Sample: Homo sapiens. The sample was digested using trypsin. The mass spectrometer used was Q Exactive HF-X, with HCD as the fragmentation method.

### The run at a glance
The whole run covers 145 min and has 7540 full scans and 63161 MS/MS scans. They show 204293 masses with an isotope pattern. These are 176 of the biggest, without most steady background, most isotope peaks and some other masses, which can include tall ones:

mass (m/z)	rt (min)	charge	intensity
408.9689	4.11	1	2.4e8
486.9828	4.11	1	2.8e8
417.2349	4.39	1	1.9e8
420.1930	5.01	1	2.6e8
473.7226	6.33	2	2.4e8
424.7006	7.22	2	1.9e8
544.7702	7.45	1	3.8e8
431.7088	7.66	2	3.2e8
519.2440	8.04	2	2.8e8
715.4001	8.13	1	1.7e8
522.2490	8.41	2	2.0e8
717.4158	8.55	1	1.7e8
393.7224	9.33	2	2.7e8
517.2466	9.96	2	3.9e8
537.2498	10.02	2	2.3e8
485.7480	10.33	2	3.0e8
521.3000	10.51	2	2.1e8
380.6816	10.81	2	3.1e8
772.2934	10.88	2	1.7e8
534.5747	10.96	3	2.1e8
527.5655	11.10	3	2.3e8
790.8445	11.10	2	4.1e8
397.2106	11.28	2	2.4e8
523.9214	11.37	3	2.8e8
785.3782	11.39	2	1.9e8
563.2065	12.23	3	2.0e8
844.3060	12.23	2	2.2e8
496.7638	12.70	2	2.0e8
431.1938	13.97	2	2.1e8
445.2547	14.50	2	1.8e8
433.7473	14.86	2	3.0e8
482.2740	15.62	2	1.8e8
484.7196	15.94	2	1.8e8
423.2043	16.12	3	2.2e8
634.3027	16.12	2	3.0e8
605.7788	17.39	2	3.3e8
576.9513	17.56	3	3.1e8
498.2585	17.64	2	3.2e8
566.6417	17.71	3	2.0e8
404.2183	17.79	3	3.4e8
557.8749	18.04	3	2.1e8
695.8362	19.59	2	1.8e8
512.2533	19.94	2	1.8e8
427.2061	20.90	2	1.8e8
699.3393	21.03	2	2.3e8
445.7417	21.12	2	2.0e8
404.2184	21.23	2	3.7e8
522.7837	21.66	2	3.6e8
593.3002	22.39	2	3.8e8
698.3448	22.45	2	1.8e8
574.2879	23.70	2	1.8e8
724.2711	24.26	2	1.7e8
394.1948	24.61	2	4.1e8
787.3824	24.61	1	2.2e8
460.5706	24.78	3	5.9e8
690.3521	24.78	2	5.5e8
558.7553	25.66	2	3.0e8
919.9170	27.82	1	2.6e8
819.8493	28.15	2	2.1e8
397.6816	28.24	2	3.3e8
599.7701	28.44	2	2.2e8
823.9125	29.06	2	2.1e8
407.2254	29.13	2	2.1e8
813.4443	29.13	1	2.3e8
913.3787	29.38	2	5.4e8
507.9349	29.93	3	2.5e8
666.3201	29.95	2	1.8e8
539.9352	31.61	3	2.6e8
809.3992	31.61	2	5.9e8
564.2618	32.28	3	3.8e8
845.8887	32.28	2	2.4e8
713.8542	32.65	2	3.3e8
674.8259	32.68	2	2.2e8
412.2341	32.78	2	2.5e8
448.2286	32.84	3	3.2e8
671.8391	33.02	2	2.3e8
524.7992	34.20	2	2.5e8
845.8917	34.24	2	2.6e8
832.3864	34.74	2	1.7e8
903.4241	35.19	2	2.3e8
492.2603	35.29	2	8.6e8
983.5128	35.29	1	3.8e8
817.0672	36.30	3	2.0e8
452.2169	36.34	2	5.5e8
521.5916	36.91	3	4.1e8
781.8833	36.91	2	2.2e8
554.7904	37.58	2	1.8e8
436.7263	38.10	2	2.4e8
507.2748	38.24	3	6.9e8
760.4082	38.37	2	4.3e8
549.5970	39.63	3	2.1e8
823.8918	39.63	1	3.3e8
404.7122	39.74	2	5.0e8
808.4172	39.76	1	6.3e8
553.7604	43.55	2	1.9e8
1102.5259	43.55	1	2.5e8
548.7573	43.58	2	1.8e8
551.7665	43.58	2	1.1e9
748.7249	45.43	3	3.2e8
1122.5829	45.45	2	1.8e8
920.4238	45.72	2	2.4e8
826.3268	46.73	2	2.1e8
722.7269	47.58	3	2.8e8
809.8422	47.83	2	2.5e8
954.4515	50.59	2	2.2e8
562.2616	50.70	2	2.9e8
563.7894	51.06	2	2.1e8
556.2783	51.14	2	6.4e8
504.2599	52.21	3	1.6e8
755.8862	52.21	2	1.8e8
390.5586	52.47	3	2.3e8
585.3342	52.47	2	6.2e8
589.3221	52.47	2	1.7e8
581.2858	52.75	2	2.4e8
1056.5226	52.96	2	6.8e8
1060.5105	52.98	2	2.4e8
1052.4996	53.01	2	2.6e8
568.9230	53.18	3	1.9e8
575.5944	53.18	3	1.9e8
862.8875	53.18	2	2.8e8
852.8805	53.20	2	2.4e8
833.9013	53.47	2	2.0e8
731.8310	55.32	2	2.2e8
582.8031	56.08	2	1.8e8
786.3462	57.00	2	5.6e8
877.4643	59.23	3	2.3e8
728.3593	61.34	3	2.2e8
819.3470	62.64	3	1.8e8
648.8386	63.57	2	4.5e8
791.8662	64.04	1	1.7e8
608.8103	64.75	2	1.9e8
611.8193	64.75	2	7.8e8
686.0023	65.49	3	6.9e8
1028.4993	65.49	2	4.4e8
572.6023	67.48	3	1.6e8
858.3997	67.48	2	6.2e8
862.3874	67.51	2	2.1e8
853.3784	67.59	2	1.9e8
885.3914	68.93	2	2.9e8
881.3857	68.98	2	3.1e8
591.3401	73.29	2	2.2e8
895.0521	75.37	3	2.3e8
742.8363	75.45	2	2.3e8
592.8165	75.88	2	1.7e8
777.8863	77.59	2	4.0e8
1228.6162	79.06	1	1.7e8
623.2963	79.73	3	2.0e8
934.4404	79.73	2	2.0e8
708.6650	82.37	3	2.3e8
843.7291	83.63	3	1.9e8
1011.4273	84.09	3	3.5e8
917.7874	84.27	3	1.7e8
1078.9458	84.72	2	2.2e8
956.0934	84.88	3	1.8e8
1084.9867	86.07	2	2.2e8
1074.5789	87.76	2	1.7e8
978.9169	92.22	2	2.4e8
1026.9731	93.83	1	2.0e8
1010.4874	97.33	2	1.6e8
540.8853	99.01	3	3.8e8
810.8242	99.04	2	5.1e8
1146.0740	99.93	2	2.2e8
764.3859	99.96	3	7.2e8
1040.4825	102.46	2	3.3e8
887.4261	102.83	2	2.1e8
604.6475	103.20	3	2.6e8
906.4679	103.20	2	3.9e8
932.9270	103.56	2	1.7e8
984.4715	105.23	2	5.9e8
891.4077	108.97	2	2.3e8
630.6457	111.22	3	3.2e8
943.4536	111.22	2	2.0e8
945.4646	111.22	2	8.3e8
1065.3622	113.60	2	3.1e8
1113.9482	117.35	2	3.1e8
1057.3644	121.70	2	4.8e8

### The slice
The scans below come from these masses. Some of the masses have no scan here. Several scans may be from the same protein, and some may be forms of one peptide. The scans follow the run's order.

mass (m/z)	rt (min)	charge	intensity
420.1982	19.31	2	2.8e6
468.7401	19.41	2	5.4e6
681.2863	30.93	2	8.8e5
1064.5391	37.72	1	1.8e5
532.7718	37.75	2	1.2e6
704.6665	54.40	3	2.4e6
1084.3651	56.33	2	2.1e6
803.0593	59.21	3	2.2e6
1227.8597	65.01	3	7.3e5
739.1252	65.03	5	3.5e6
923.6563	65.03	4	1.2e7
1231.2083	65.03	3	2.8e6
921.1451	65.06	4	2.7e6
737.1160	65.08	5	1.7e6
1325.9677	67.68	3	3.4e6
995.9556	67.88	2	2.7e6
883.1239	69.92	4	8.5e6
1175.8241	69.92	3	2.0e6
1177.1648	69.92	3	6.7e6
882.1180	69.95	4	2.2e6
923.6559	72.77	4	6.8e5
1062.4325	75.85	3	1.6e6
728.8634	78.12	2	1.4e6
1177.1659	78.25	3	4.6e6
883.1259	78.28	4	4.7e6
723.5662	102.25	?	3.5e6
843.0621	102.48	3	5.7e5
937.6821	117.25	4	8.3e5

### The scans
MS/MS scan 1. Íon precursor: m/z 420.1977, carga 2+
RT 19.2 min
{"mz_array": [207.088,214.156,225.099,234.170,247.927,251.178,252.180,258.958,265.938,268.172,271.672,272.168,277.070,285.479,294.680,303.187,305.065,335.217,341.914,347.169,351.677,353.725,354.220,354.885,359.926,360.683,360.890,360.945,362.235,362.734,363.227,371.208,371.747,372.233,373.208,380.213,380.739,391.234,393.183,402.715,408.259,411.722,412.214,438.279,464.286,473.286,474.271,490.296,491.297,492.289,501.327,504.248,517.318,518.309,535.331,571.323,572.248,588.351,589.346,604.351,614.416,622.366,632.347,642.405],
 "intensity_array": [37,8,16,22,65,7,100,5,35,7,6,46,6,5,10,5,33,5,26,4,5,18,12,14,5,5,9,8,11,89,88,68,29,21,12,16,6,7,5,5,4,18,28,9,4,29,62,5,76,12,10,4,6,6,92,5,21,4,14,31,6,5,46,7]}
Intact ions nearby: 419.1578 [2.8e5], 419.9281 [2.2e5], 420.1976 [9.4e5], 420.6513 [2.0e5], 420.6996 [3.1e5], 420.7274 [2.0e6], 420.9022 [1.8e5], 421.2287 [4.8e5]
Peak identities: 268.172: y2, 438.279: y4, 535.331: y5, 305.065: b2, 517.318: y5-H2O, 518.309: y5-NH3, 604.351: y6-H3PO4, 207.088: b2-H3PO4, 277.070: a2, 371.208: prec-H3PO4²⁺
Interpretation: HS(ph)PGLSR(+6)
Reliability: 99%
From: Centrosomal protein of 85 kDa (CEP85, Q6P2H3)

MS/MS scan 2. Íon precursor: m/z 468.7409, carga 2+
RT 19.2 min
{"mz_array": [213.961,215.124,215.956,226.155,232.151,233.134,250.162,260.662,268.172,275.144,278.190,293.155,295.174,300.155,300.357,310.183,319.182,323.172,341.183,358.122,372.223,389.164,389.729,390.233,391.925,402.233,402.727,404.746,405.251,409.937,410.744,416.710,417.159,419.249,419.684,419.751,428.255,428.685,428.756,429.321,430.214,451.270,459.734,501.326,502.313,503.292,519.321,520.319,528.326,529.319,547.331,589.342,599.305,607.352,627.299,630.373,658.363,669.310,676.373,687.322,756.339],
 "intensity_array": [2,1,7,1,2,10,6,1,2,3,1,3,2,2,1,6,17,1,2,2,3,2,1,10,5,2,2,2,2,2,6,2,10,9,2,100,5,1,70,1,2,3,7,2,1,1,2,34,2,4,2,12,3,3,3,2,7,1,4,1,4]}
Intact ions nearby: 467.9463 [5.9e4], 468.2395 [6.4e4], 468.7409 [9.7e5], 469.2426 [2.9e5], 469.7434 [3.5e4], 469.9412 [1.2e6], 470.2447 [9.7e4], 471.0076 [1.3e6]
Peak identities: 310.183: y2, 520.319: y4, 260.662: y4²⁺, 687.322: y5, 250.162: b2, 417.159: b3, 627.299: b5, 756.339: b6, 293.155: y2-NH3, 405.251: y3-H2O, 502.313: y4-H2O, 503.292: y4-NH3, 589.342: y5-H3PO4, 669.310: y5-H2O, 295.174: y5-H3PO4²⁺, 416.710: y6-NH3²⁺, 232.151: b2-H2O, 233.134: b2-NH3, 319.182: b3-H3PO4, 529.319: b5-H3PO4, 658.363: b6-H3PO4, 389.164: a3, 599.305: a5, 419.751: prec-H3PO4²⁺, 459.734: prec-H2O²⁺
Interpretation: SR(+6)S(ph)PIER(+6)
Reliability: 95%
From: Transcription cofactor vestigial-like protein 4 (VGLL4, Q14135)

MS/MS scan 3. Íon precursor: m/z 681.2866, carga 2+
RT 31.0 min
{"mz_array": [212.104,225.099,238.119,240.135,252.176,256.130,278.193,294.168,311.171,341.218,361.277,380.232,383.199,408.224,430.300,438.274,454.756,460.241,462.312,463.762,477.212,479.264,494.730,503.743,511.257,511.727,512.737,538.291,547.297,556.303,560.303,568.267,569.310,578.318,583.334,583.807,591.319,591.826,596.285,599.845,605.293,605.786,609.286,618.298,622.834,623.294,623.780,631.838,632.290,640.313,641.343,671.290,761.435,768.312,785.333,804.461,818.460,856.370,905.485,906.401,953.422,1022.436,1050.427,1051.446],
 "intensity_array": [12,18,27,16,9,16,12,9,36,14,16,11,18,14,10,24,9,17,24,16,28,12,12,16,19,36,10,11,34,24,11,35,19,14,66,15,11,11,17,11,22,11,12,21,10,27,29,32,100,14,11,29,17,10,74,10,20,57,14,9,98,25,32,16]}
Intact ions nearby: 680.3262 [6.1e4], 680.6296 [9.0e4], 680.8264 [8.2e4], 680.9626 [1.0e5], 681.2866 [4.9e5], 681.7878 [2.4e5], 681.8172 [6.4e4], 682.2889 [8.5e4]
Peak identities: 383.199: y3, 511.257: y4, 671.290: y5, 785.333: y6, 856.370: y7, 953.422: y8, 477.212: y8²⁺, 768.312: y6-NH3, 1022.436: y9-H3PO4, 511.727: y9-H3PO4²⁺, 568.267: y10-H3PO4²⁺, 311.171: b4-H3PO4, 408.224: b5-H3PO4, 479.264: b6-H3PO4
Interpretation: AGLS(ph)PANC(cam)QSDR(+6)
Reliability: 99%
From: Ribosome biogenesis protein BMS1 homolog (BMS1, Q14692)

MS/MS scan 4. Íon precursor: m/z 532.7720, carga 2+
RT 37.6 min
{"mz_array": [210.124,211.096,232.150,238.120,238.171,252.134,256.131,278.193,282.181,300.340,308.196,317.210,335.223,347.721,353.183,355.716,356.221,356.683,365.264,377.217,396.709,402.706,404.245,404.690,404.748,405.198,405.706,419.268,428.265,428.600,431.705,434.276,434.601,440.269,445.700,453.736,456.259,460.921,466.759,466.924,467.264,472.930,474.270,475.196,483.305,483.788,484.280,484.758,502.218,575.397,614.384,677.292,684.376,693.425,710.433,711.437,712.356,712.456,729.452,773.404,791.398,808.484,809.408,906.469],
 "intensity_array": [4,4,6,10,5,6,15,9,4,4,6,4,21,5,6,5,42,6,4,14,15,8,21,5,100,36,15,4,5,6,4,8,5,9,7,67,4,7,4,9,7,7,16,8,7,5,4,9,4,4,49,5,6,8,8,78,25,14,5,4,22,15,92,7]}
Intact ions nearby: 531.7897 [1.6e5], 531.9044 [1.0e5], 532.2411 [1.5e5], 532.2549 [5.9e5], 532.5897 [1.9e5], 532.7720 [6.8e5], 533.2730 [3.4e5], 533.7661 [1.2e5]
Peak identities: 238.171: y2, 335.223: y3, 502.218: y4, 712.356: y6, 356.683: y6²⁺, 809.408: y7, 906.469: y8, 453.736: y8²⁺, 256.131: b3, 353.183: b4, 317.210: y3-H2O, 404.245: y4-H3PO4, 614.384: y6-H3PO4, 711.437: y7-H3PO4, 791.398: y7-H2O, 356.221: y7-H3PO4²⁺, 808.484: y8-H3PO4, 404.748: y8-H3PO4²⁺, 238.120: b3-H2O, 483.788: prec-H3PO4²⁺, 252.134: internal GPP, 308.196: internal PPI, 475.196: internal PPIS(ph)
Interpretation: TGPPPIS(ph)PSK(+4)
Reliability: 99%
From: Transcription cofactor vestigial-like protein 4 (VGLL4, Q14135)

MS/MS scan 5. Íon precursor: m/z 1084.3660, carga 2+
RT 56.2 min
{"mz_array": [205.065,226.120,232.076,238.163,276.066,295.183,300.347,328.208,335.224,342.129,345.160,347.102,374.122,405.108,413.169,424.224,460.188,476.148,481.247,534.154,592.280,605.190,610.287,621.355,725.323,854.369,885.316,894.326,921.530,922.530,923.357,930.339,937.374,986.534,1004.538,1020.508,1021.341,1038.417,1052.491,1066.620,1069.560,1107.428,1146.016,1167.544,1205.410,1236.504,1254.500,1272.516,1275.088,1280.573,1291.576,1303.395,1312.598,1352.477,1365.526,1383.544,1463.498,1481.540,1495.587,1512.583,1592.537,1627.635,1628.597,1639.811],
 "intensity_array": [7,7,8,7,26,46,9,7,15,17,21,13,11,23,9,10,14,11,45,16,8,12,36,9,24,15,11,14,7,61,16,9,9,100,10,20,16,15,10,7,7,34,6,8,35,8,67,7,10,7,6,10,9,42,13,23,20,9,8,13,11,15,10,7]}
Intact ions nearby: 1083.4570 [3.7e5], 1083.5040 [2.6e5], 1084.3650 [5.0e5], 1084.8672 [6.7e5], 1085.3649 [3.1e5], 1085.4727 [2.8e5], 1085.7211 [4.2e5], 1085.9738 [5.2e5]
Peak identities: 238.163: y2, 295.183: y3, 424.224: y4, 481.247: y5, 610.287: y6, 725.323: y7, 854.369: y8, 1021.341: y9, 1303.395: y11, 345.160: b3, 460.188: b4, 592.280: y6-H2O, 1038.417: y10-H3PO4, 1205.410: y11-H3PO4, 1352.477: y12-H3PO4, 1481.540: y13-H3PO4, 347.102: internal AC(cam)D, 374.122: internal DEE, 405.108: internal C(cam)DE, 476.148: internal AC(cam)DE, 534.154: internal C(cam)DEE
Interpretation: IAC(cam)DEEFS(ph)DS(ph)EDEGEGGR(+6)
Reliability: 99%
From: Histone deacetylase 2 (HDAC2, Q92769)

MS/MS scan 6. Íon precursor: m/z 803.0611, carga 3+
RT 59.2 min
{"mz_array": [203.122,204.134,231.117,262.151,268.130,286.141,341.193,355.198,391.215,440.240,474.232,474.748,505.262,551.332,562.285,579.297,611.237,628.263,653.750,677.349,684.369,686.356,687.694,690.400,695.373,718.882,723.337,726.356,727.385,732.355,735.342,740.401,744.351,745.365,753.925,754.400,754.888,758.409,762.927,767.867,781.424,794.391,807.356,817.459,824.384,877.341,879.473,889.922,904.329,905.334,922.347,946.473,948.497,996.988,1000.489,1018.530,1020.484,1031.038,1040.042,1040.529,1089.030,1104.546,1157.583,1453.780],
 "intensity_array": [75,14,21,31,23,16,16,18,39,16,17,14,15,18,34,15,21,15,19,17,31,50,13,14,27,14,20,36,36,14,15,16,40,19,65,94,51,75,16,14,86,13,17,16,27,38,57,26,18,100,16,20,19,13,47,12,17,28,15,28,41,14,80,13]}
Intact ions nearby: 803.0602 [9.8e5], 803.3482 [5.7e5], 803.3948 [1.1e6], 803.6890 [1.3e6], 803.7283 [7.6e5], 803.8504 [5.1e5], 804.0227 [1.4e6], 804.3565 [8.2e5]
Peak identities: 505.262: y5, 562.285: y6, 758.409: y8, 1157.583: y12, 579.297: y12²⁺, 1453.780: y15, 727.385: y15²⁺, 889.922: y18²⁺, 996.988: y20²⁺, 1089.030: y22²⁺, 726.356: y22³⁺, 231.117: b2, 686.356: b7, 1000.489: b20²⁺, 740.401: y8-H2O, 1040.042: y22-H3PO4²⁺, 203.122: a2, 268.130: internal PST-H2O, 286.141: internal PST, 355.198: internal TPVG
Interpretation: VMPSTLGTS(ph)PAKPNSTPVGPSSSK
Reliability: 80%
Not ruled out: VMPSTLGT(ph)SPAKPNSTPVGPSSSK, 5%
Positional isomers that this scan does not fully resolve.
From: Centrosomal protein of 85 kDa (CEP85, Q6P2H3)

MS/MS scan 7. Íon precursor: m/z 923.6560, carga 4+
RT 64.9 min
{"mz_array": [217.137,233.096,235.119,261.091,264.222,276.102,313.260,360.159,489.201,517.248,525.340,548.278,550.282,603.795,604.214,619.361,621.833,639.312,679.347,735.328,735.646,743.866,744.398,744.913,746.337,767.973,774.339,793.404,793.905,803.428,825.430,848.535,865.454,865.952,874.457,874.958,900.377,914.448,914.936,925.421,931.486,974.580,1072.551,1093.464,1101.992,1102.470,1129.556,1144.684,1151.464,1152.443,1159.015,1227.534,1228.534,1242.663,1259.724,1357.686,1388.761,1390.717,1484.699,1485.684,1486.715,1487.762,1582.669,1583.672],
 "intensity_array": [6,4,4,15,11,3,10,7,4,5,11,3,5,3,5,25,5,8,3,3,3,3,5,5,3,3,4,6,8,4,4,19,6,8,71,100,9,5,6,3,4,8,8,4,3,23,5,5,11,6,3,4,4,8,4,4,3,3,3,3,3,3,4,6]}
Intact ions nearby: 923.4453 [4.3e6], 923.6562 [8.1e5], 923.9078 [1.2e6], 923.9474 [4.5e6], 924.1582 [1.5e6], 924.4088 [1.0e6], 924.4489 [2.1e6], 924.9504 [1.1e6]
Peak identities: 313.260: y2, 525.340: y4, 1151.464: y20²⁺, 767.973: y20³⁺, 550.282: b5, 803.428: b8, 931.486: b9, 603.795: b11²⁺, 639.312: b12²⁺, 1390.717: b13, 1487.762: b14, 1102.470: y20-H3PO4²⁺, 1159.015: y21-H3PO4²⁺, 914.448: b9-NH3, 1583.672: b30-H3PO4²⁺, 217.137: a2
Interpretation: MLPHAPGVQM(ox)QAIPEDAVHEDS(ph)GDEDGEDPDK(+4)R(+6)
Reliability: 90%
From: Histone deacetylase 2 (HDAC2, Q92769)

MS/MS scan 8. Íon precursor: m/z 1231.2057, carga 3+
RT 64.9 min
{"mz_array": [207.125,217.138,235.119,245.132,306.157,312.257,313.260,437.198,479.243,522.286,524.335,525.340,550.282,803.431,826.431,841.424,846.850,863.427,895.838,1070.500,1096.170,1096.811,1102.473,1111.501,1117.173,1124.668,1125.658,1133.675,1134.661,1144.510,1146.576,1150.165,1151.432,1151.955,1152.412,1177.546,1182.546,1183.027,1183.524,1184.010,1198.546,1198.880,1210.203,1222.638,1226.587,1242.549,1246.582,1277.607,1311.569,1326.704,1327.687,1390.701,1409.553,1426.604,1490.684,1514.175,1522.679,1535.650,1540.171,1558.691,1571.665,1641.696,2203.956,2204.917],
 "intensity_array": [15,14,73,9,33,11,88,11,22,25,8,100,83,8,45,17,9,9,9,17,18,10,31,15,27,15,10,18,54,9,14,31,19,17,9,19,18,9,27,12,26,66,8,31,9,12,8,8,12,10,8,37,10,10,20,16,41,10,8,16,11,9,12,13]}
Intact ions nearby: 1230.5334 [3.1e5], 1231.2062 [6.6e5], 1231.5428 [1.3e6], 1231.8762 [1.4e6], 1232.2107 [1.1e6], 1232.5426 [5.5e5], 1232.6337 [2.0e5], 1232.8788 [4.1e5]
The same neutral mass as scan 7, in a different charge state and at about the same time. Shared peaks include that scan's b5, b8, b13, y2 and y4.
Peak identities: 313.260: y2, 525.340: y4, 826.431: y7, 1070.500: y9, 1242.549: y11, 1409.553: y12, 895.838: y15²⁺, 1571.665: y28²⁺, 245.132: b2, 479.243: b4, 550.282: b5, 803.431: b8, 1277.607: b12, 1390.701: b13, 1311.569: b24²⁺, 1426.604: y13-H3PO4, 846.850: y15-H3PO4²⁺, 1102.473: y20-H3PO4²⁺, 1522.679: y28-H3PO4²⁺, 1326.704: b13-CH4SO, 217.138: a2, 522.286: a5, 1198.546: prec-H3PO4³⁺, 207.125: internal PH-CO, 235.119: internal PH, 306.157: internal PHA, 1198.880: prec-H3PO4³⁺ isotope
Interpretation: MLPHAPGVQM(ox)QAIPEDAVHEDS(ph)GDEDGEDPDK(+4)R(+6)
Reliability: 90%
From: Histone deacetylase 2 (HDAC2, Q92769)

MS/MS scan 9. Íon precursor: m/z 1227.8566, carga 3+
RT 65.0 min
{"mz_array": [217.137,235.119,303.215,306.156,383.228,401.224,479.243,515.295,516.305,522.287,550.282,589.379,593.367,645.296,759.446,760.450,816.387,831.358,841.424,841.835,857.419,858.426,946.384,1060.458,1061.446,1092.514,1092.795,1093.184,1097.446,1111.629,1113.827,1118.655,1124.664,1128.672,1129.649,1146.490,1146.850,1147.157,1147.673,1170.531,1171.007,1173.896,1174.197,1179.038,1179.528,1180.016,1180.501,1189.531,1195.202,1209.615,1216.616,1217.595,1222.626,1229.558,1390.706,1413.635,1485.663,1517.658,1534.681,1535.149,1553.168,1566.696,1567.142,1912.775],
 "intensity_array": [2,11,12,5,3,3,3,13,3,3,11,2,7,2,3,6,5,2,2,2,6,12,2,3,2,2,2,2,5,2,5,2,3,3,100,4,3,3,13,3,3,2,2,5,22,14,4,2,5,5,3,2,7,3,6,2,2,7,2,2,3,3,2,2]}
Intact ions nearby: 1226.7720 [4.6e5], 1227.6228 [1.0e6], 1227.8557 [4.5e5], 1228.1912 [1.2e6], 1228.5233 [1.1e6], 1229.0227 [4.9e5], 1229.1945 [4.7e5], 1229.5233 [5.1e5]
Against scan 7, the neutral mass is about 10.05 Da lighter. Recurring here: that scan's b5 and b13. Moved by the same mass: scan 7's y2 to 303.215, y4 to 515.295.
Peak identities: 303.215: y2, 515.295: y4, 816.387: y7, 1060.458: y9, 1146.490: y31³⁺, 479.243: b4, 550.282: b5, 1390.706: b13, 841.835: y15-H3PO4²⁺, 1097.446: y20-H3PO4²⁺, 1517.658: y28-H3PO4²⁺, 1553.168: y29-H3PO4²⁺, 857.419: b16-H2O²⁺, 1535.149: b29-H3PO4²⁺, 217.137: a2, 522.287: a5, 1195.202: prec-H3PO4³⁺, 306.156: internal PHA
Interpretation: MLPHAPGVQM(ox)QAIPEDAVHEDS(ph)GDEDGEDPDKR
Reliability: 90%
From: Histone deacetylase 2 (HDAC2, Q92769)

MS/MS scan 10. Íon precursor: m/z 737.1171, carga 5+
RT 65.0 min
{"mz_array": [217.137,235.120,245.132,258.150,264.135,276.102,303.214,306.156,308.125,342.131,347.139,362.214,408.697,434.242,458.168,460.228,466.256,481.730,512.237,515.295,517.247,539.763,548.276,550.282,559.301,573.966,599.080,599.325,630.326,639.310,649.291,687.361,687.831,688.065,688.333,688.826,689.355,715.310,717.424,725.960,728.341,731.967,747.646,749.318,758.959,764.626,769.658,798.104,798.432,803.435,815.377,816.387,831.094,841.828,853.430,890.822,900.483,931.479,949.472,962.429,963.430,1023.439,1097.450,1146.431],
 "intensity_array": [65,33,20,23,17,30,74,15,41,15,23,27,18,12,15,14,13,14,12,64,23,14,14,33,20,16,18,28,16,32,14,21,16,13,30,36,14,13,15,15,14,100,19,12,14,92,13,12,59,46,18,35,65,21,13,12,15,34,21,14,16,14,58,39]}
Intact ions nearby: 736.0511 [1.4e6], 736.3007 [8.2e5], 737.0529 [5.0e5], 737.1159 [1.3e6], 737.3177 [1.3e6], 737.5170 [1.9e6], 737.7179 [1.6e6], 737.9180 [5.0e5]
The same neutral mass as scan 9, in a different charge state and at about the same time. Recurring here: that scan's b5, y2, y4 and y7.
Peak identities: 303.214: y2, 515.295: y4, 258.150: y4²⁺, 630.326: y5, 816.387: y7, 408.697: y7²⁺, 890.822: y15²⁺, 1146.431: y20²⁺, 764.626: y20³⁺, 245.132: b2, 550.282: b5, 931.479: b9, 539.763: b10²⁺, 639.310: b12²⁺, 841.828: y15-H3PO4²⁺, 1097.450: y20-H3PO4²⁺, 217.137: a2, 235.120: internal PH, 276.102: internal QM(ox), 306.156: internal PHA, 342.131: internal PED, 347.139: internal M(ox)QA, 460.228: internal PHAPG, 512.237: internal PEDAV, 559.301: internal PHAPGV, 649.291: internal PEDAVH
Interpretation: MLPHAPGVQM(ox)QAIPEDAVHEDS(ph)GDEDGEDPDKR
Reliability: 90%
From: Histone deacetylase 2 (HDAC2, Q92769)

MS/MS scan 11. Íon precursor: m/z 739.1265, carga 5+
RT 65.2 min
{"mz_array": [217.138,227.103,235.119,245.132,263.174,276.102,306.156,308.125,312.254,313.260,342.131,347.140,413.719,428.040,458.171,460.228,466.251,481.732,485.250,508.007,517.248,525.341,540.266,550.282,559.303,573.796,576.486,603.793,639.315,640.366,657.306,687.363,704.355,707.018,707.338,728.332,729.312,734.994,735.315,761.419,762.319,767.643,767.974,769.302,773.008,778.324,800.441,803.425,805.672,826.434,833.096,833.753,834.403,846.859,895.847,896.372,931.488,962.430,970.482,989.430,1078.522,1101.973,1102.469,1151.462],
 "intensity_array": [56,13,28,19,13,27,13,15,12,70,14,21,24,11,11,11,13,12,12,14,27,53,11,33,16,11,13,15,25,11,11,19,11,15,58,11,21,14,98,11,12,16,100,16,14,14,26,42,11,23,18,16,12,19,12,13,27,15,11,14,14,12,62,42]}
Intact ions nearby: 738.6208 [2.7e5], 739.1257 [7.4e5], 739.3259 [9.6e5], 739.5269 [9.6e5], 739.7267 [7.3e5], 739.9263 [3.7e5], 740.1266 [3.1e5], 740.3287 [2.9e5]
The same neutral mass as scan 8, in a different charge state and at about the same time. Shared peaks include that scan's b2, b5, b8, y2, y4, y7 and y15²⁺.
Peak identities: 313.260: y2, 525.341: y4, 263.174: y4²⁺, 640.366: y5, 826.434: y7, 413.719: y7²⁺, 895.847: y15²⁺, 1151.462: y20²⁺, 767.974: y20³⁺, 805.672: y21³⁺, 245.132: b2, 550.282: b5, 704.355: b7, 803.425: b8, 931.488: b9, 466.251: b9²⁺, 1078.522: b10, 603.793: b11²⁺, 639.315: b12²⁺, 778.324: y14-H3PO4²⁺, 846.859: y15-H3PO4²⁺, 989.430: y18-H3PO4²⁺, 1102.469: y20-H3PO4²⁺, 217.138: a2, 227.103: internal PE, 235.119: internal PH, 276.102: internal QM(ox), 306.156: internal PHA, 342.131: internal PED, 347.140: internal M(ox)QA, 559.303: internal PHAPGV, 657.306: internal PGVQM(ox)Q
Interpretation: MLPHAPGVQM(ox)QAIPEDAVHEDS(ph)GDEDGEDPDK(+4)R(+6)
Reliability: 99%
From: Histone deacetylase 2 (HDAC2, Q92769)

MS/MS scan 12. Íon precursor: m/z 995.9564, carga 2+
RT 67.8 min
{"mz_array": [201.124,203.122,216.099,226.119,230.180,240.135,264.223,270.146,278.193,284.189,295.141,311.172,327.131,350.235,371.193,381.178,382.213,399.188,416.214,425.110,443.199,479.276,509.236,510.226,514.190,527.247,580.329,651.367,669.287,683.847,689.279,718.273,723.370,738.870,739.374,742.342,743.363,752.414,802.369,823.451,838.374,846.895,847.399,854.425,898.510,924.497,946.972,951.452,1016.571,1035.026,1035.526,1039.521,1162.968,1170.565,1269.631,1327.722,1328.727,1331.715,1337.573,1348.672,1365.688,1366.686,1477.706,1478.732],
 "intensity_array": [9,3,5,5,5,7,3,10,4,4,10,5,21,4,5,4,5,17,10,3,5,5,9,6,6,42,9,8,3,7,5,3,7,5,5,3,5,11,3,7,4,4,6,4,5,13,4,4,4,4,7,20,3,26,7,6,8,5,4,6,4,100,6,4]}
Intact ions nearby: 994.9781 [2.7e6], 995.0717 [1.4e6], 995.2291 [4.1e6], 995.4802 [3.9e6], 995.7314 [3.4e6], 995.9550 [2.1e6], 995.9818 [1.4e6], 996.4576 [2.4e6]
Peak identities: 350.235: y3, 479.276: y4, 580.329: y5, 651.367: y6, 752.414: y7, 823.451: y8, 924.497: y9, 1039.521: y10, 1170.565: y11, 1269.631: y12, 1366.686: y13, 683.847: y13²⁺, 201.124: b2, 1348.672: y13-H2O, 1477.706: y14-NH3, 738.870: y14-H2O²⁺, 739.374: y14-NH3²⁺, 270.146: b3-H3PO4, 399.188: b4-H3PO4, 527.247: b5-H3PO4, 723.370: b7-H3PO4, 946.972: prec-H3PO4²⁺, 226.119: internal QP, 425.110: internal S(ph)EQ, 443.199: internal PVMD
Interpretation: SLS(ph)EQPVMDTATATEQAK(+4)
Reliability: 90%
Not ruled out: S(ph)LSEQPVMDTATATEQAK(+4), 5%
Positional isomers that this scan does not fully resolve.
From: Negative elongation factor E (NELFE, P18615)

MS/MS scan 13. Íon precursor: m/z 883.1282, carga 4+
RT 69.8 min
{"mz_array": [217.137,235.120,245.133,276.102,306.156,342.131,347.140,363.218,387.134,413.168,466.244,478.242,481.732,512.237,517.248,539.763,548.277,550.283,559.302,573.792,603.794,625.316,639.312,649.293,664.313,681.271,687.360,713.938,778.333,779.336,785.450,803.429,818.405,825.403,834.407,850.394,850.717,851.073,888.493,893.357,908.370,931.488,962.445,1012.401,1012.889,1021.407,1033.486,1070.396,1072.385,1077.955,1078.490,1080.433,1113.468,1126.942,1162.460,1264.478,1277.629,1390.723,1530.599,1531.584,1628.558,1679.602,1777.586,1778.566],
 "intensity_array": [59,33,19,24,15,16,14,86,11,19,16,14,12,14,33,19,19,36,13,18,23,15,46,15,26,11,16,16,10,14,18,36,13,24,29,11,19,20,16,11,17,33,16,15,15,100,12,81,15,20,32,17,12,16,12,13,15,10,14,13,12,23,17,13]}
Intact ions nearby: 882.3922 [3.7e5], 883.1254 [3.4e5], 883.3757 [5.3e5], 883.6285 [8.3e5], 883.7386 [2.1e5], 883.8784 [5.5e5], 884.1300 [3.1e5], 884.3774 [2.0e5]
Relative to scan 10, the neutral mass is about 152.07 Da lighter. Shared peaks include scan 10's b2, b5, b9, b10²⁺ and b12²⁺. Moved by the same mass, divided by the ion's charge: scan 10's y7 to 664.313 (y6 here), y20²⁺ to 1070.396 (y19²⁺ here), y20³⁺ to 713.938 (y19³⁺ here).
Peak identities: 363.218: y3, 478.242: y4, 664.313: y6, 779.336: y7, 908.370: y8, 1080.433: y10, 1628.558: y14, 1070.396: y19²⁺, 713.938: y19³⁺, 1126.942: y20²⁺, 1162.460: y21²⁺, 245.133: b2, 550.283: b5, 803.429: b8, 931.488: b9, 466.244: b9²⁺, 539.763: b10²⁺, 603.794: b11²⁺, 1277.629: b12, 639.312: b12²⁺, 1264.478: y12-H3PO4, 1530.599: y14-H3PO4, 1021.407: y19-H3PO4²⁺, 1077.955: y20-H3PO4²⁺, 1113.468: y21-H3PO4²⁺, 217.137: a2, 235.120: internal PH, 276.102: internal QM(ox), 306.156: internal PHA, 342.131: internal PED, 347.140: internal M(ox)QA, 413.168: internal PEDA, 512.237: internal PEDAV, 559.302: internal PHAPGV, 649.293: internal PEDAVH
Interpretation: MLPHAPGVQM(ox)QAIPEDAVHEDS(ph)GDEDGEDPDK(+4)
Reliability: 99%
From: Histone deacetylase 2 (HDAC2, Q92769)

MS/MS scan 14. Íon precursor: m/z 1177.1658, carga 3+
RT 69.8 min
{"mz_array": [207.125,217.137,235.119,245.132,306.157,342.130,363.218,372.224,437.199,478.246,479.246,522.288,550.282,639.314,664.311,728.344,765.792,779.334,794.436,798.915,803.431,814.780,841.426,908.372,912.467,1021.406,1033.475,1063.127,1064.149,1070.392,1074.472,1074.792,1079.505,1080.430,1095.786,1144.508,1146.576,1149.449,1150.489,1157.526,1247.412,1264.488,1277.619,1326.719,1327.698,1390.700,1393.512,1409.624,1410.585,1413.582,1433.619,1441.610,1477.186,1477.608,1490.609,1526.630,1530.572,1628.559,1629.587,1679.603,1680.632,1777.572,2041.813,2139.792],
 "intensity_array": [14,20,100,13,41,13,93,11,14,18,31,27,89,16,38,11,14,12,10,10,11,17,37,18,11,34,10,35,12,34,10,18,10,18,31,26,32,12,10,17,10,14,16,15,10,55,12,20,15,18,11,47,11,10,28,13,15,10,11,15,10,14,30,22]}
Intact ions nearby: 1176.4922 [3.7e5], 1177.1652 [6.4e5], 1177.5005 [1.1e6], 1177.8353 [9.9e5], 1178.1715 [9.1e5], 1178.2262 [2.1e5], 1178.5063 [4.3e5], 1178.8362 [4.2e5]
The same neutral mass as scan 13, at another charge and at about the same time. The peaks in common include that scan's y3, y4, y6, y7, y8, y10, y14 and y19²⁺.
Peak identities: 363.218: y3, 478.246: y4, 664.311: y6, 779.334: y7, 908.372: y8, 1080.430: y10, 1628.559: y14, 814.780: y14²⁺, 2139.792: y19, 1070.392: y19²⁺, 1413.582: y25²⁺, 1490.609: y27²⁺, 1095.786: y30³⁺, 245.132: b2, 479.246: b4, 550.282: b5, 803.431: b8, 1277.619: b12, 639.314: b12²⁺, 1390.700: b13, 1526.630: b28²⁺, 1149.449: y11-H3PO4, 1264.488: y12-H3PO4, 1393.512: y13-H3PO4, 1530.572: y14-H3PO4, 765.792: y14-H3PO4²⁺, 2041.813: y19-H3PO4, 1021.406: y19-H3PO4²⁺, 1441.610: y27-H3PO4²⁺, 217.137: a2, 522.288: a5, 1144.508: prec-H3PO4³⁺, 207.125: internal PH-CO, 235.119: internal PH, 306.157: internal PHA, 342.130: internal PED
Interpretation: MLPHAPGVQM(ox)QAIPEDAVHEDS(ph)GDEDGEDPDK(+4)
Reliability: 99%
From: Histone deacetylase 2 (HDAC2, Q92769)

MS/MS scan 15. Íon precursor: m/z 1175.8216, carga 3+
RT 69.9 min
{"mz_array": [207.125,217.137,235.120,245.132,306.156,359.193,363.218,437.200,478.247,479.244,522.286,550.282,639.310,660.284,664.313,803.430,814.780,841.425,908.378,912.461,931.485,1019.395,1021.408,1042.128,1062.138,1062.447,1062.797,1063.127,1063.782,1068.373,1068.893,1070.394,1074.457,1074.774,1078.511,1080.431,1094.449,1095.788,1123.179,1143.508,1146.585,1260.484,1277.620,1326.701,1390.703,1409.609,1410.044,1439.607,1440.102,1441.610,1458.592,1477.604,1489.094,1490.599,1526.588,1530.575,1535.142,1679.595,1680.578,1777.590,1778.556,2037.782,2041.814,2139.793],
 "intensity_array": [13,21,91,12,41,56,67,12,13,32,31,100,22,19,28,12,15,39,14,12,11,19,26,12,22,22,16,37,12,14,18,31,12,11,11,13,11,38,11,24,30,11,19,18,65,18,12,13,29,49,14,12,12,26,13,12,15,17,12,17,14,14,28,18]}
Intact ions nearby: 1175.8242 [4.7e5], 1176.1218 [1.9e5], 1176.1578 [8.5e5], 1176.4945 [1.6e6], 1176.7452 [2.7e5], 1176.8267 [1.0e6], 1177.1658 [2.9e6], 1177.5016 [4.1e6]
Against scan 14, this peptide measures about 4.03 Da lighter. Recurring here: that scan's b2, b4, b5, b8, b12, b12²⁺ and b13. Shifted by that mass, divided by the ion's charge: that scan's y3 to 359.193, y6 to 660.284, y19²⁺ to 1068.373, y30³⁺ to 1094.449.
Peak identities: 359.193: y3, 660.284: y6, 1068.373: y19²⁺, 1094.449: y30³⁺, 245.132: b2, 479.244: b4, 550.282: b5, 803.430: b8, 931.485: b9, 1078.511: b10, 1277.620: b12, 639.310: b12²⁺, 1390.703: b13, 2037.782: y19-H3PO4, 1439.607: y27-H3PO4²⁺, 1326.701: b13-CH4SO, 1535.142: b29-H3PO4²⁺, 217.137: a2, 522.286: a5, 306.156: internal PHA, 1440.102: y27-H3PO4²⁺ isotope
Interpretation: MLPHAPGVQM(ox)QAIPEDAVHEDS(ph)GDEDGEDPDK
Reliability: 90%
From: Histone deacetylase 2 (HDAC2, Q92769)

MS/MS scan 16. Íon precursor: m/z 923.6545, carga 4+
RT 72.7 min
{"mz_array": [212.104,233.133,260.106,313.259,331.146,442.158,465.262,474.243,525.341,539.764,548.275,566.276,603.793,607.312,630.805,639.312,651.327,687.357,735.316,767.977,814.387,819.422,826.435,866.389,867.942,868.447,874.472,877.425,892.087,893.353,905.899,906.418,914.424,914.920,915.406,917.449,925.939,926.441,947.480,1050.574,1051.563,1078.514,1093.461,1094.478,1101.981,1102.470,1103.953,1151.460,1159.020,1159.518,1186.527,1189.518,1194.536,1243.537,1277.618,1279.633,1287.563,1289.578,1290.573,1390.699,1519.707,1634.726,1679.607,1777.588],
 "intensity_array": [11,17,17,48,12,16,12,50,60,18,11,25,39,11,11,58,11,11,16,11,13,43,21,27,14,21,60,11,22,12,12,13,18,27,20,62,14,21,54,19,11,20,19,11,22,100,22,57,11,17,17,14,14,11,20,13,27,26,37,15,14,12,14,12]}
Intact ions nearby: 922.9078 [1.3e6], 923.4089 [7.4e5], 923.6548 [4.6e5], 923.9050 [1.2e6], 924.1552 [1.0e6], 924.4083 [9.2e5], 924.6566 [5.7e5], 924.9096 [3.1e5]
The same precursor as scan 7, but 8 min later. A modification may sit on another residue here, which would move the fragments between the two sites. The peaks in common include that scan's b11²⁺, b12²⁺, b13, y2, y4, y20²⁺ and y20³⁺.
Peak identities: 313.259: y2, 525.341: y4, 826.435: y7, 1151.460: y20²⁺, 767.977: y20³⁺, 566.276: b5, 819.422: b8, 947.480: b9, 474.243: b9²⁺, 1078.514: b10, 539.764: b10²⁺, 603.793: b11²⁺, 1277.618: b12, 639.312: b12²⁺, 1390.699: b13, 1102.470: y20-H3PO4²⁺, 1159.020: y21-H3PO4²⁺, 1194.536: y22-H3PO4²⁺, 630.805: b12-NH3²⁺, 233.133: a2, 260.106: internal QM, 331.146: internal MQA, 1159.518: y21-H3PO4²⁺ isotope
Interpretation: M(ox)LPHAPGVQMQAIPEDAVHEDS(ph)GDEDGEDPDK(+4)R(+6)
Reliability: 90%
From: Histone deacetylase 2 (HDAC2, Q92769)

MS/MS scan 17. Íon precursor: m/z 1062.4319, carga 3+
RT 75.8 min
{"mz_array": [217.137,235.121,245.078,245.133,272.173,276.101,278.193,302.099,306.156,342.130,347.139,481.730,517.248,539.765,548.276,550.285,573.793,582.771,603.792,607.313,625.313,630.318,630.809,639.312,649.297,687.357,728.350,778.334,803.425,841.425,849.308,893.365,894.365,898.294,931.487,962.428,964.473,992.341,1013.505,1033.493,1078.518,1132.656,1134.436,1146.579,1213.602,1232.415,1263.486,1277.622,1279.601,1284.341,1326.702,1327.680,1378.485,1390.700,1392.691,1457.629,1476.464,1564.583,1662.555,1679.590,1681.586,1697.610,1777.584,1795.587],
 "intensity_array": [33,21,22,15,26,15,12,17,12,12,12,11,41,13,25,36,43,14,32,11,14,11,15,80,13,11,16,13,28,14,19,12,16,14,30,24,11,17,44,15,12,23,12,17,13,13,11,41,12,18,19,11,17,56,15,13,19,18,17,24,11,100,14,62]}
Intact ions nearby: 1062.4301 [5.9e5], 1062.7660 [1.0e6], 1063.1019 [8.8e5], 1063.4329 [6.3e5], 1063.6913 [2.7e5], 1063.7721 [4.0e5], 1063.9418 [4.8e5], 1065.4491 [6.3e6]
Relative to scan 15, this peptide measures about 340.17 Da lighter. Shared peaks include scan 15's b2, b5, b8, b9, b10, b12, b12²⁺ and b13. Moved by the same mass, divided by the ion's charge: that scan's y19²⁺ to 898.294 (y16²⁺ here).
Peak identities: 1795.587: y16, 898.294: y16²⁺, 245.133: b2, 550.285: b5, 803.425: b8, 931.487: b9, 1078.518: b10, 539.765: b10²⁺, 603.792: b11²⁺, 1277.622: b12, 639.312: b12²⁺, 1390.700: b13, 245.078: y2-H2O, 302.099: y3-H2O, 1697.610: y16-H3PO4, 1777.584: y16-H2O, 849.308: y16-H3PO4²⁺, 1326.702: b13-CH4SO, 217.137: a2, 235.121: internal PH, 276.101: internal QM(ox), 306.156: internal PHA, 342.130: internal PED, 347.139: internal M(ox)QA, 649.297: internal PEDAVH
Interpretation: MLPHAPGVQM(ox)QAIPEDAVHEDS(ph)GDEDGED
Reliability: 90%
From: Histone deacetylase 2 (HDAC2, Q92769)

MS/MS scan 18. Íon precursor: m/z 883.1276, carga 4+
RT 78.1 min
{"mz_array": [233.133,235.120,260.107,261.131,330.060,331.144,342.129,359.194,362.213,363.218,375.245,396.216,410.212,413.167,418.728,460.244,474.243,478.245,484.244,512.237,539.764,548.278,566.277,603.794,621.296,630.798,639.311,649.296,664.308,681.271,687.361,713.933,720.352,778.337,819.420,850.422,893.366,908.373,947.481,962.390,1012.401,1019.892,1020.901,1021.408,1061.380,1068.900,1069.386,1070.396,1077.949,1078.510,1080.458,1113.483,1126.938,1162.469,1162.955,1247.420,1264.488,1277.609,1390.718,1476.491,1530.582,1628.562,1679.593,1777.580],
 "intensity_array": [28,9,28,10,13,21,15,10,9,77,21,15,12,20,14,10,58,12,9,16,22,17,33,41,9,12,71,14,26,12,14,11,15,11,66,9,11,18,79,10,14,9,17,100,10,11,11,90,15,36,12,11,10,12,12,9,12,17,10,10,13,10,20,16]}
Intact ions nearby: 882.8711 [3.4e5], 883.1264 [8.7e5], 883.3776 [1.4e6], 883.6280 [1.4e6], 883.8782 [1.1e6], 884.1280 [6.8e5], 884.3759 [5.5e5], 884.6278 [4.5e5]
Same precursor as scan 13, but 8 min later. A modification may sit on another residue here, which would move the fragments between the two sites. Shared peaks include that scan's y4, y6, y8, y14, y19²⁺, y19³⁺, y20²⁺ and y21²⁺.
Peak identities: 363.218: y3, 478.245: y4, 664.308: y6, 908.373: y8, 1247.420: y11, 1628.562: y14, 1070.396: y19²⁺, 713.933: y19³⁺, 1126.938: y20²⁺, 1162.469: y21²⁺, 261.131: b2, 566.277: b5, 720.352: b7, 819.420: b8, 410.212: b8²⁺, 947.481: b9, 474.243: b9²⁺, 1078.510: b10, 539.764: b10²⁺, 603.794: b11²⁺, 1277.609: b12, 639.311: b12²⁺, 1264.488: y12-H3PO4, 1530.582: y14-H3PO4, 1021.408: y19-H3PO4²⁺, 1061.380: y19-H2O²⁺, 1077.949: y20-H3PO4²⁺, 630.798: b12-NH3²⁺, 233.133: a2, 235.120: internal PH, 260.107: internal QM, 331.144: internal MQA, 342.129: internal PED, 413.167: internal PEDA, 512.237: internal PEDAV, 649.296: internal PEDAVH
Interpretation: M(ox)LPHAPGVQMQAIPEDAVHEDS(ph)GDEDGEDPDK(+4)
Reliability: 99%
From: Histone deacetylase 2 (HDAC2, Q92769)

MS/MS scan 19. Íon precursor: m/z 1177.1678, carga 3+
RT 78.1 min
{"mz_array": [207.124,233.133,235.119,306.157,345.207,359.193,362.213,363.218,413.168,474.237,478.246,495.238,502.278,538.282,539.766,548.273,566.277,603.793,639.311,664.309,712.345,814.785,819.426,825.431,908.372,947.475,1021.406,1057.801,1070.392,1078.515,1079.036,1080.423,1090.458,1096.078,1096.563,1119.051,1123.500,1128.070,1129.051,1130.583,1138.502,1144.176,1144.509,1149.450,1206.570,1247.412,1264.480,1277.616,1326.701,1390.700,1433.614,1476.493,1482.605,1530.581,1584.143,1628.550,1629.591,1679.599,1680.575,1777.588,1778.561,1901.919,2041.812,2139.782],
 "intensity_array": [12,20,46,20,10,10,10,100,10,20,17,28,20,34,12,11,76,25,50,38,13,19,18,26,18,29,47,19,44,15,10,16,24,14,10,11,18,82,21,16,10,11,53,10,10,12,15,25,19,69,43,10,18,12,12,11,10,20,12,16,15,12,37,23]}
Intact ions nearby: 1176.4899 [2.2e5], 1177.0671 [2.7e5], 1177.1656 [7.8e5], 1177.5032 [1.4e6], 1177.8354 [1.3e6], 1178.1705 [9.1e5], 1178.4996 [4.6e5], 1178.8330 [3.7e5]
Same neutral mass as scan 18, in a different charge state and at about the same time. Shared peaks include scan 18's b12²⁺, y3, y4, y6, y8, y11, y14 and y19²⁺.
Peak identities: 363.218: y3, 478.246: y4, 664.309: y6, 908.372: y8, 1080.423: y10, 1247.412: y11, 1628.550: y14, 814.785: y14²⁺, 2139.782: y19, 1070.392: y19²⁺, 1482.605: y27²⁺, 1090.458: y30³⁺, 495.238: b4, 566.277: b5, 819.426: b8, 947.475: b9, 474.237: b9²⁺, 1078.515: b10, 539.766: b10²⁺, 1206.570: b11, 603.793: b11²⁺, 1277.616: b12, 639.311: b12²⁺, 1390.700: b13, 1901.919: b18, 1584.143: b29²⁺, 345.207: y3-H2O, 1149.450: y11-H3PO4, 1264.480: y12-H3PO4, 1530.581: y14-H3PO4, 2041.812: y19-H3PO4, 1021.406: y19-H3PO4²⁺, 502.278: b5-CH4SO, 548.273: b5-H2O, 1326.701: b13-CH4SO, 233.133: a2, 538.282: a5, 1144.509: prec-H3PO4³⁺, 207.124: internal PH-CO, 235.119: internal PH, 306.157: internal PHA, 413.168: internal PEDA
Interpretation: M(ox)LPHAPGVQMQAIPEDAVHEDS(ph)GDEDGEDPDK(+4)
Reliability: 99%
From: Histone deacetylase 2 (HDAC2, Q92769)

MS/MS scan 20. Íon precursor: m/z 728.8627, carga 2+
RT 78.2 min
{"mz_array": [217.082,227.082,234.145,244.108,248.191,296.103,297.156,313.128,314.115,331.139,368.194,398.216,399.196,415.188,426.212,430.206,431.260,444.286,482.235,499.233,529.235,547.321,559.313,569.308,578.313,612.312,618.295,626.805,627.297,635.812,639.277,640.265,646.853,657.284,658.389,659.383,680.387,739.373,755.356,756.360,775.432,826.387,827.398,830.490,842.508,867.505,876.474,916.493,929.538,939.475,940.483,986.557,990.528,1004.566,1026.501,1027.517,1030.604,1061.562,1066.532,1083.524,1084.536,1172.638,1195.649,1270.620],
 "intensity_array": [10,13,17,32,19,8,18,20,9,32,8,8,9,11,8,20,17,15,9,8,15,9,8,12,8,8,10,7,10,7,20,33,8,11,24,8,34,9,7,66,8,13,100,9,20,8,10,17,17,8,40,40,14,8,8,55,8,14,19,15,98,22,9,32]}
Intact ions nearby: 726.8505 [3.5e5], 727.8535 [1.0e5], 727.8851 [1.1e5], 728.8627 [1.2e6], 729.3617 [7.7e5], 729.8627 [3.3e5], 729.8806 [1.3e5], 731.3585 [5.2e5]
Peak identities: 248.191: y2, 415.188: y3, 529.235: y4, 657.284: y5, 756.360: y6, 827.398: y7, 940.483: y8, 1027.517: y9, 1084.536: y10, 1270.620: y11, 635.812: y11²⁺, 430.206: b4, 431.260: y4-H3PO4, 559.313: y5-H3PO4, 639.277: y5-H2O, 640.265: y5-NH3, 658.389: y6-H3PO4, 842.508: y8-H3PO4, 929.538: y9-H3PO4, 986.557: y10-H3PO4, 1066.532: y10-H2O, 1172.638: y11-H3PO4, 626.805: y11-H2O²⁺, 627.297: y11-NH3²⁺, 499.233: b5-H2O, 612.312: b6-H2O, 244.108: internal WG, 313.128: internal WGS-H2O, 331.139: internal WGS
Interpretation: SVWGSLAVQNS(ph)PK(+4)
Reliability: 99%
From: Negative elongation factor E (NELFE, P18615)

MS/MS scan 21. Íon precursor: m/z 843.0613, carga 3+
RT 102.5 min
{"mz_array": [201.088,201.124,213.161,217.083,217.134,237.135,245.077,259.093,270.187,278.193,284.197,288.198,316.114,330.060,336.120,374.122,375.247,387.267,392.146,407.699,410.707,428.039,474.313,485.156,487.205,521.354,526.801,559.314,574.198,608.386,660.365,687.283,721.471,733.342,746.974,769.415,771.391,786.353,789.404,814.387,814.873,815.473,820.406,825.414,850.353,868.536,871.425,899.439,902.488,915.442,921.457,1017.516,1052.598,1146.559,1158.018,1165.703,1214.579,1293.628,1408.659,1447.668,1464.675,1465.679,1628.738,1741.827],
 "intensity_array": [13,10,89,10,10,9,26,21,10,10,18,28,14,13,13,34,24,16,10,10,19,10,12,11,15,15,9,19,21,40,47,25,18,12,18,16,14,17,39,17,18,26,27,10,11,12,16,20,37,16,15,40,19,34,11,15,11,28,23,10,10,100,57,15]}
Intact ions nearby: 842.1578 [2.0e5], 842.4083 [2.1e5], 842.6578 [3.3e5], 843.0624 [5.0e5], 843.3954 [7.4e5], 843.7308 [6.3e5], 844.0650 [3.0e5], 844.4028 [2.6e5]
Peak identities: 288.198: y2, 387.267: y3, 559.314: y5, 660.365: y6, 789.404: y7, 902.488: y8, 1017.516: y9, 1146.559: y10, 1293.628: y11, 1408.659: y12, 1465.679: y13, 733.342: y13²⁺, 1628.738: y14, 814.873: y14²⁺, 1741.827: y15, 871.425: y15²⁺, 1158.018: y20²⁺, 213.161: b2, 284.197: b3, 786.353: b7, 899.439: b8, 270.187: y2-H2O, 771.391: y7-H2O, 1447.668: y13-H2O, 201.088: internal AE, 217.083: internal ED-CO, 237.135: internal VH, 245.077: internal ED, 259.093: internal EE, 316.114: internal AED, 336.120: internal YGD, 374.122: internal EDE, 392.146: internal DFE, 487.205: internal DEEL
Interpretation: VLAEDEELYGDFEDLETGDVHK(+4)
Reliability: 99%
From: Ribosome biogenesis protein BMS1 homolog (BMS1, Q14692)

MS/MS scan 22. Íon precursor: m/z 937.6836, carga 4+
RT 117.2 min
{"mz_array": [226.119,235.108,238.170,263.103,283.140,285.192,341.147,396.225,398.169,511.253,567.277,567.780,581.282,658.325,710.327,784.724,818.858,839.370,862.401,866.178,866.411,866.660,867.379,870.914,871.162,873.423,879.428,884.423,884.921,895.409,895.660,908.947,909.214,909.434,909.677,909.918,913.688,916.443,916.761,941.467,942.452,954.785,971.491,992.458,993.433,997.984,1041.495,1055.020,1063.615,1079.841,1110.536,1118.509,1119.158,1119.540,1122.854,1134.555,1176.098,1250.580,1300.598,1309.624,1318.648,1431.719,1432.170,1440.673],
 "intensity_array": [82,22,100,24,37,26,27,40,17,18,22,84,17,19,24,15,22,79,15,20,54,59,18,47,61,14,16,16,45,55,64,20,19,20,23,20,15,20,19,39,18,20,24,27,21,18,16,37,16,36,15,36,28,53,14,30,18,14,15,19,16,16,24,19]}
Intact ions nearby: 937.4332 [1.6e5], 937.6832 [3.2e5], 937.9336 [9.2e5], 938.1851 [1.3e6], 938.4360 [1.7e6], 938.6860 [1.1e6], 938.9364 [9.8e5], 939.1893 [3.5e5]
Peak identities: 238.170: y2, 581.282: y5, 710.327: y6, 839.370: y7, 971.491: y8, 1134.555: y9, 567.780: y9²⁺, 818.858: y13²⁺, 884.921: y14²⁺, 941.467: y15²⁺, 1055.020: y17²⁺, 1119.540: y18²⁺, 1176.098: y19²⁺, 993.433: y24³⁺, 396.225: b4, 1110.536: y18-H2O²⁺, 1318.648: y22-H3PO4²⁺, 1440.673: y24-H3PO4²⁺, 283.140: internal GPQ
Interpretation: LGPQNFIDETS(ph)DIENLLK(+4)EEEDYK(+4)EENNDSK(+4)
Reliability: 60%
Not ruled out: LGPQNFIDET(ph)SDIENLLK(+4)EEEDYK(+4)EENNDSK(+4), 40%
Positional isomers that this scan does not fully resolve.
From: Ribosome biogenesis protein BMS1 homolog (BMS1, Q14692)

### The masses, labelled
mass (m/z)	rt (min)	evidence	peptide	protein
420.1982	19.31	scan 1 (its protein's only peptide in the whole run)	HS(ph)PGLSR(+6)	CEP85 (rests on one peptide)
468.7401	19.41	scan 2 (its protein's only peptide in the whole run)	SR(+6)S(ph)PIER(+6)	VGLL4 (rests on one peptide)
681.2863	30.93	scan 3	AGLS(ph)PANC(cam)QSDR(+6)	BMS1
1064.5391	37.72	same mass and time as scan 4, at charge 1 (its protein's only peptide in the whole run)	TGPPPIS(ph)PSK(+4)	VGLL4 (rests on one peptide)
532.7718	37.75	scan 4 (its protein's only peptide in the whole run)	TGPPPIS(ph)PSK(+4)	VGLL4 (rests on one peptide)
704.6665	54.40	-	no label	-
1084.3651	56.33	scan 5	IAC(cam)DEEFS(ph)DS(ph)EDEGEGGR(+6)	HDAC2
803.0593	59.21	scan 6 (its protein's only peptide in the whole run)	VMPSTLGTS(ph)PAKPNSTPVGPSSSK (site uncertain)	CEP85 (rests on one peptide)
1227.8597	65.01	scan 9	MLPHAPGVQM(ox)QAIPEDAVHEDS(ph)GDEDGEDPDKR	HDAC2
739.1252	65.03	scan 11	MLPHAPGVQM(ox)QAIPEDAVHEDS(ph)GDEDGEDPDK(+4)R(+6)	HDAC2
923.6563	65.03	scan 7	MLPHAPGVQM(ox)QAIPEDAVHEDS(ph)GDEDGEDPDK(+4)R(+6)	HDAC2
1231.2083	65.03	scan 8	MLPHAPGVQM(ox)QAIPEDAVHEDS(ph)GDEDGEDPDK(+4)R(+6)	HDAC2
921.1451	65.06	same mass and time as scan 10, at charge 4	MLPHAPGVQM(ox)QAIPEDAVHEDS(ph)GDEDGEDPDKR	HDAC2
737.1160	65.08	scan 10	MLPHAPGVQM(ox)QAIPEDAVHEDS(ph)GDEDGEDPDKR	HDAC2
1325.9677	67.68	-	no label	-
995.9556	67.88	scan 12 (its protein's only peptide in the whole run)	SLS(ph)EQPVMDTATATEQAK(+4) (site uncertain)	NELFE (rests on one peptide)
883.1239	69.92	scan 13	MLPHAPGVQM(ox)QAIPEDAVHEDS(ph)GDEDGEDPDK(+4)	HDAC2
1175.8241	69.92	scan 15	MLPHAPGVQM(ox)QAIPEDAVHEDS(ph)GDEDGEDPDK	HDAC2
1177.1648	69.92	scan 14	MLPHAPGVQM(ox)QAIPEDAVHEDS(ph)GDEDGEDPDK(+4)	HDAC2
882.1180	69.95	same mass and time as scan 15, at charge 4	MLPHAPGVQM(ox)QAIPEDAVHEDS(ph)GDEDGEDPDK	HDAC2
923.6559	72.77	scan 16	M(ox)LPHAPGVQMQAIPEDAVHEDS(ph)GDEDGEDPDK(+4)R(+6)	HDAC2
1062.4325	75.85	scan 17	MLPHAPGVQM(ox)QAIPEDAVHEDS(ph)GDEDGED	HDAC2
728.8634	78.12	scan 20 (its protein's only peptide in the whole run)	SVWGSLAVQNS(ph)PK(+4)	NELFE (rests on one peptide)
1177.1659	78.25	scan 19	M(ox)LPHAPGVQMQAIPEDAVHEDS(ph)GDEDGEDPDK(+4)	HDAC2
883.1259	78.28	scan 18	M(ox)LPHAPGVQMQAIPEDAVHEDS(ph)GDEDGEDPDK(+4)	HDAC2
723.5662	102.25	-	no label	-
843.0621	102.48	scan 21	VLAEDEELYGDFEDLETGDVHK(+4)	BMS1
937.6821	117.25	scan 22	LGPQNFIDETS(ph)DIENLLK(+4)EEEDYK(+4)EENNDSK(+4) (site uncertain)	BMS1

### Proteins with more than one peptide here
- Scans 1 and 6: 2 peptides of Centrosomal protein of 85 kDa (CEP85, Q6P2H3). These scans cover residues 94-117 and 140-146 of its 762 residues.
- Scans 2 and 4: 2 peptides of Transcription cofactor vestigial-like protein 4 (VGLL4, Q14135). These scans cover residues 46-55 and 101-107 of its 290 residues.
- Scans 3, 21 and 22: 3 peptides of Ribosome biogenesis protein BMS1 homolog (BMS1, Q14692). These scans cover residues 549-560, 629-659 and 772-793 of its 1282 residues.
- Scans 5, 7, 8, 9, 10, 11, 13, 14, 15, 16, 17, 18 and 19: 4 peptides of Histone deacetylase 2 (HDAC2, Q92769). These scans cover residues 373-405 and 415-432 of its 488 residues.
- Scans 12 and 20: 2 peptides of Negative elongation factor E (NELFE, P18615). These scans cover residues 49-66 and 343-355 of its 380 residues.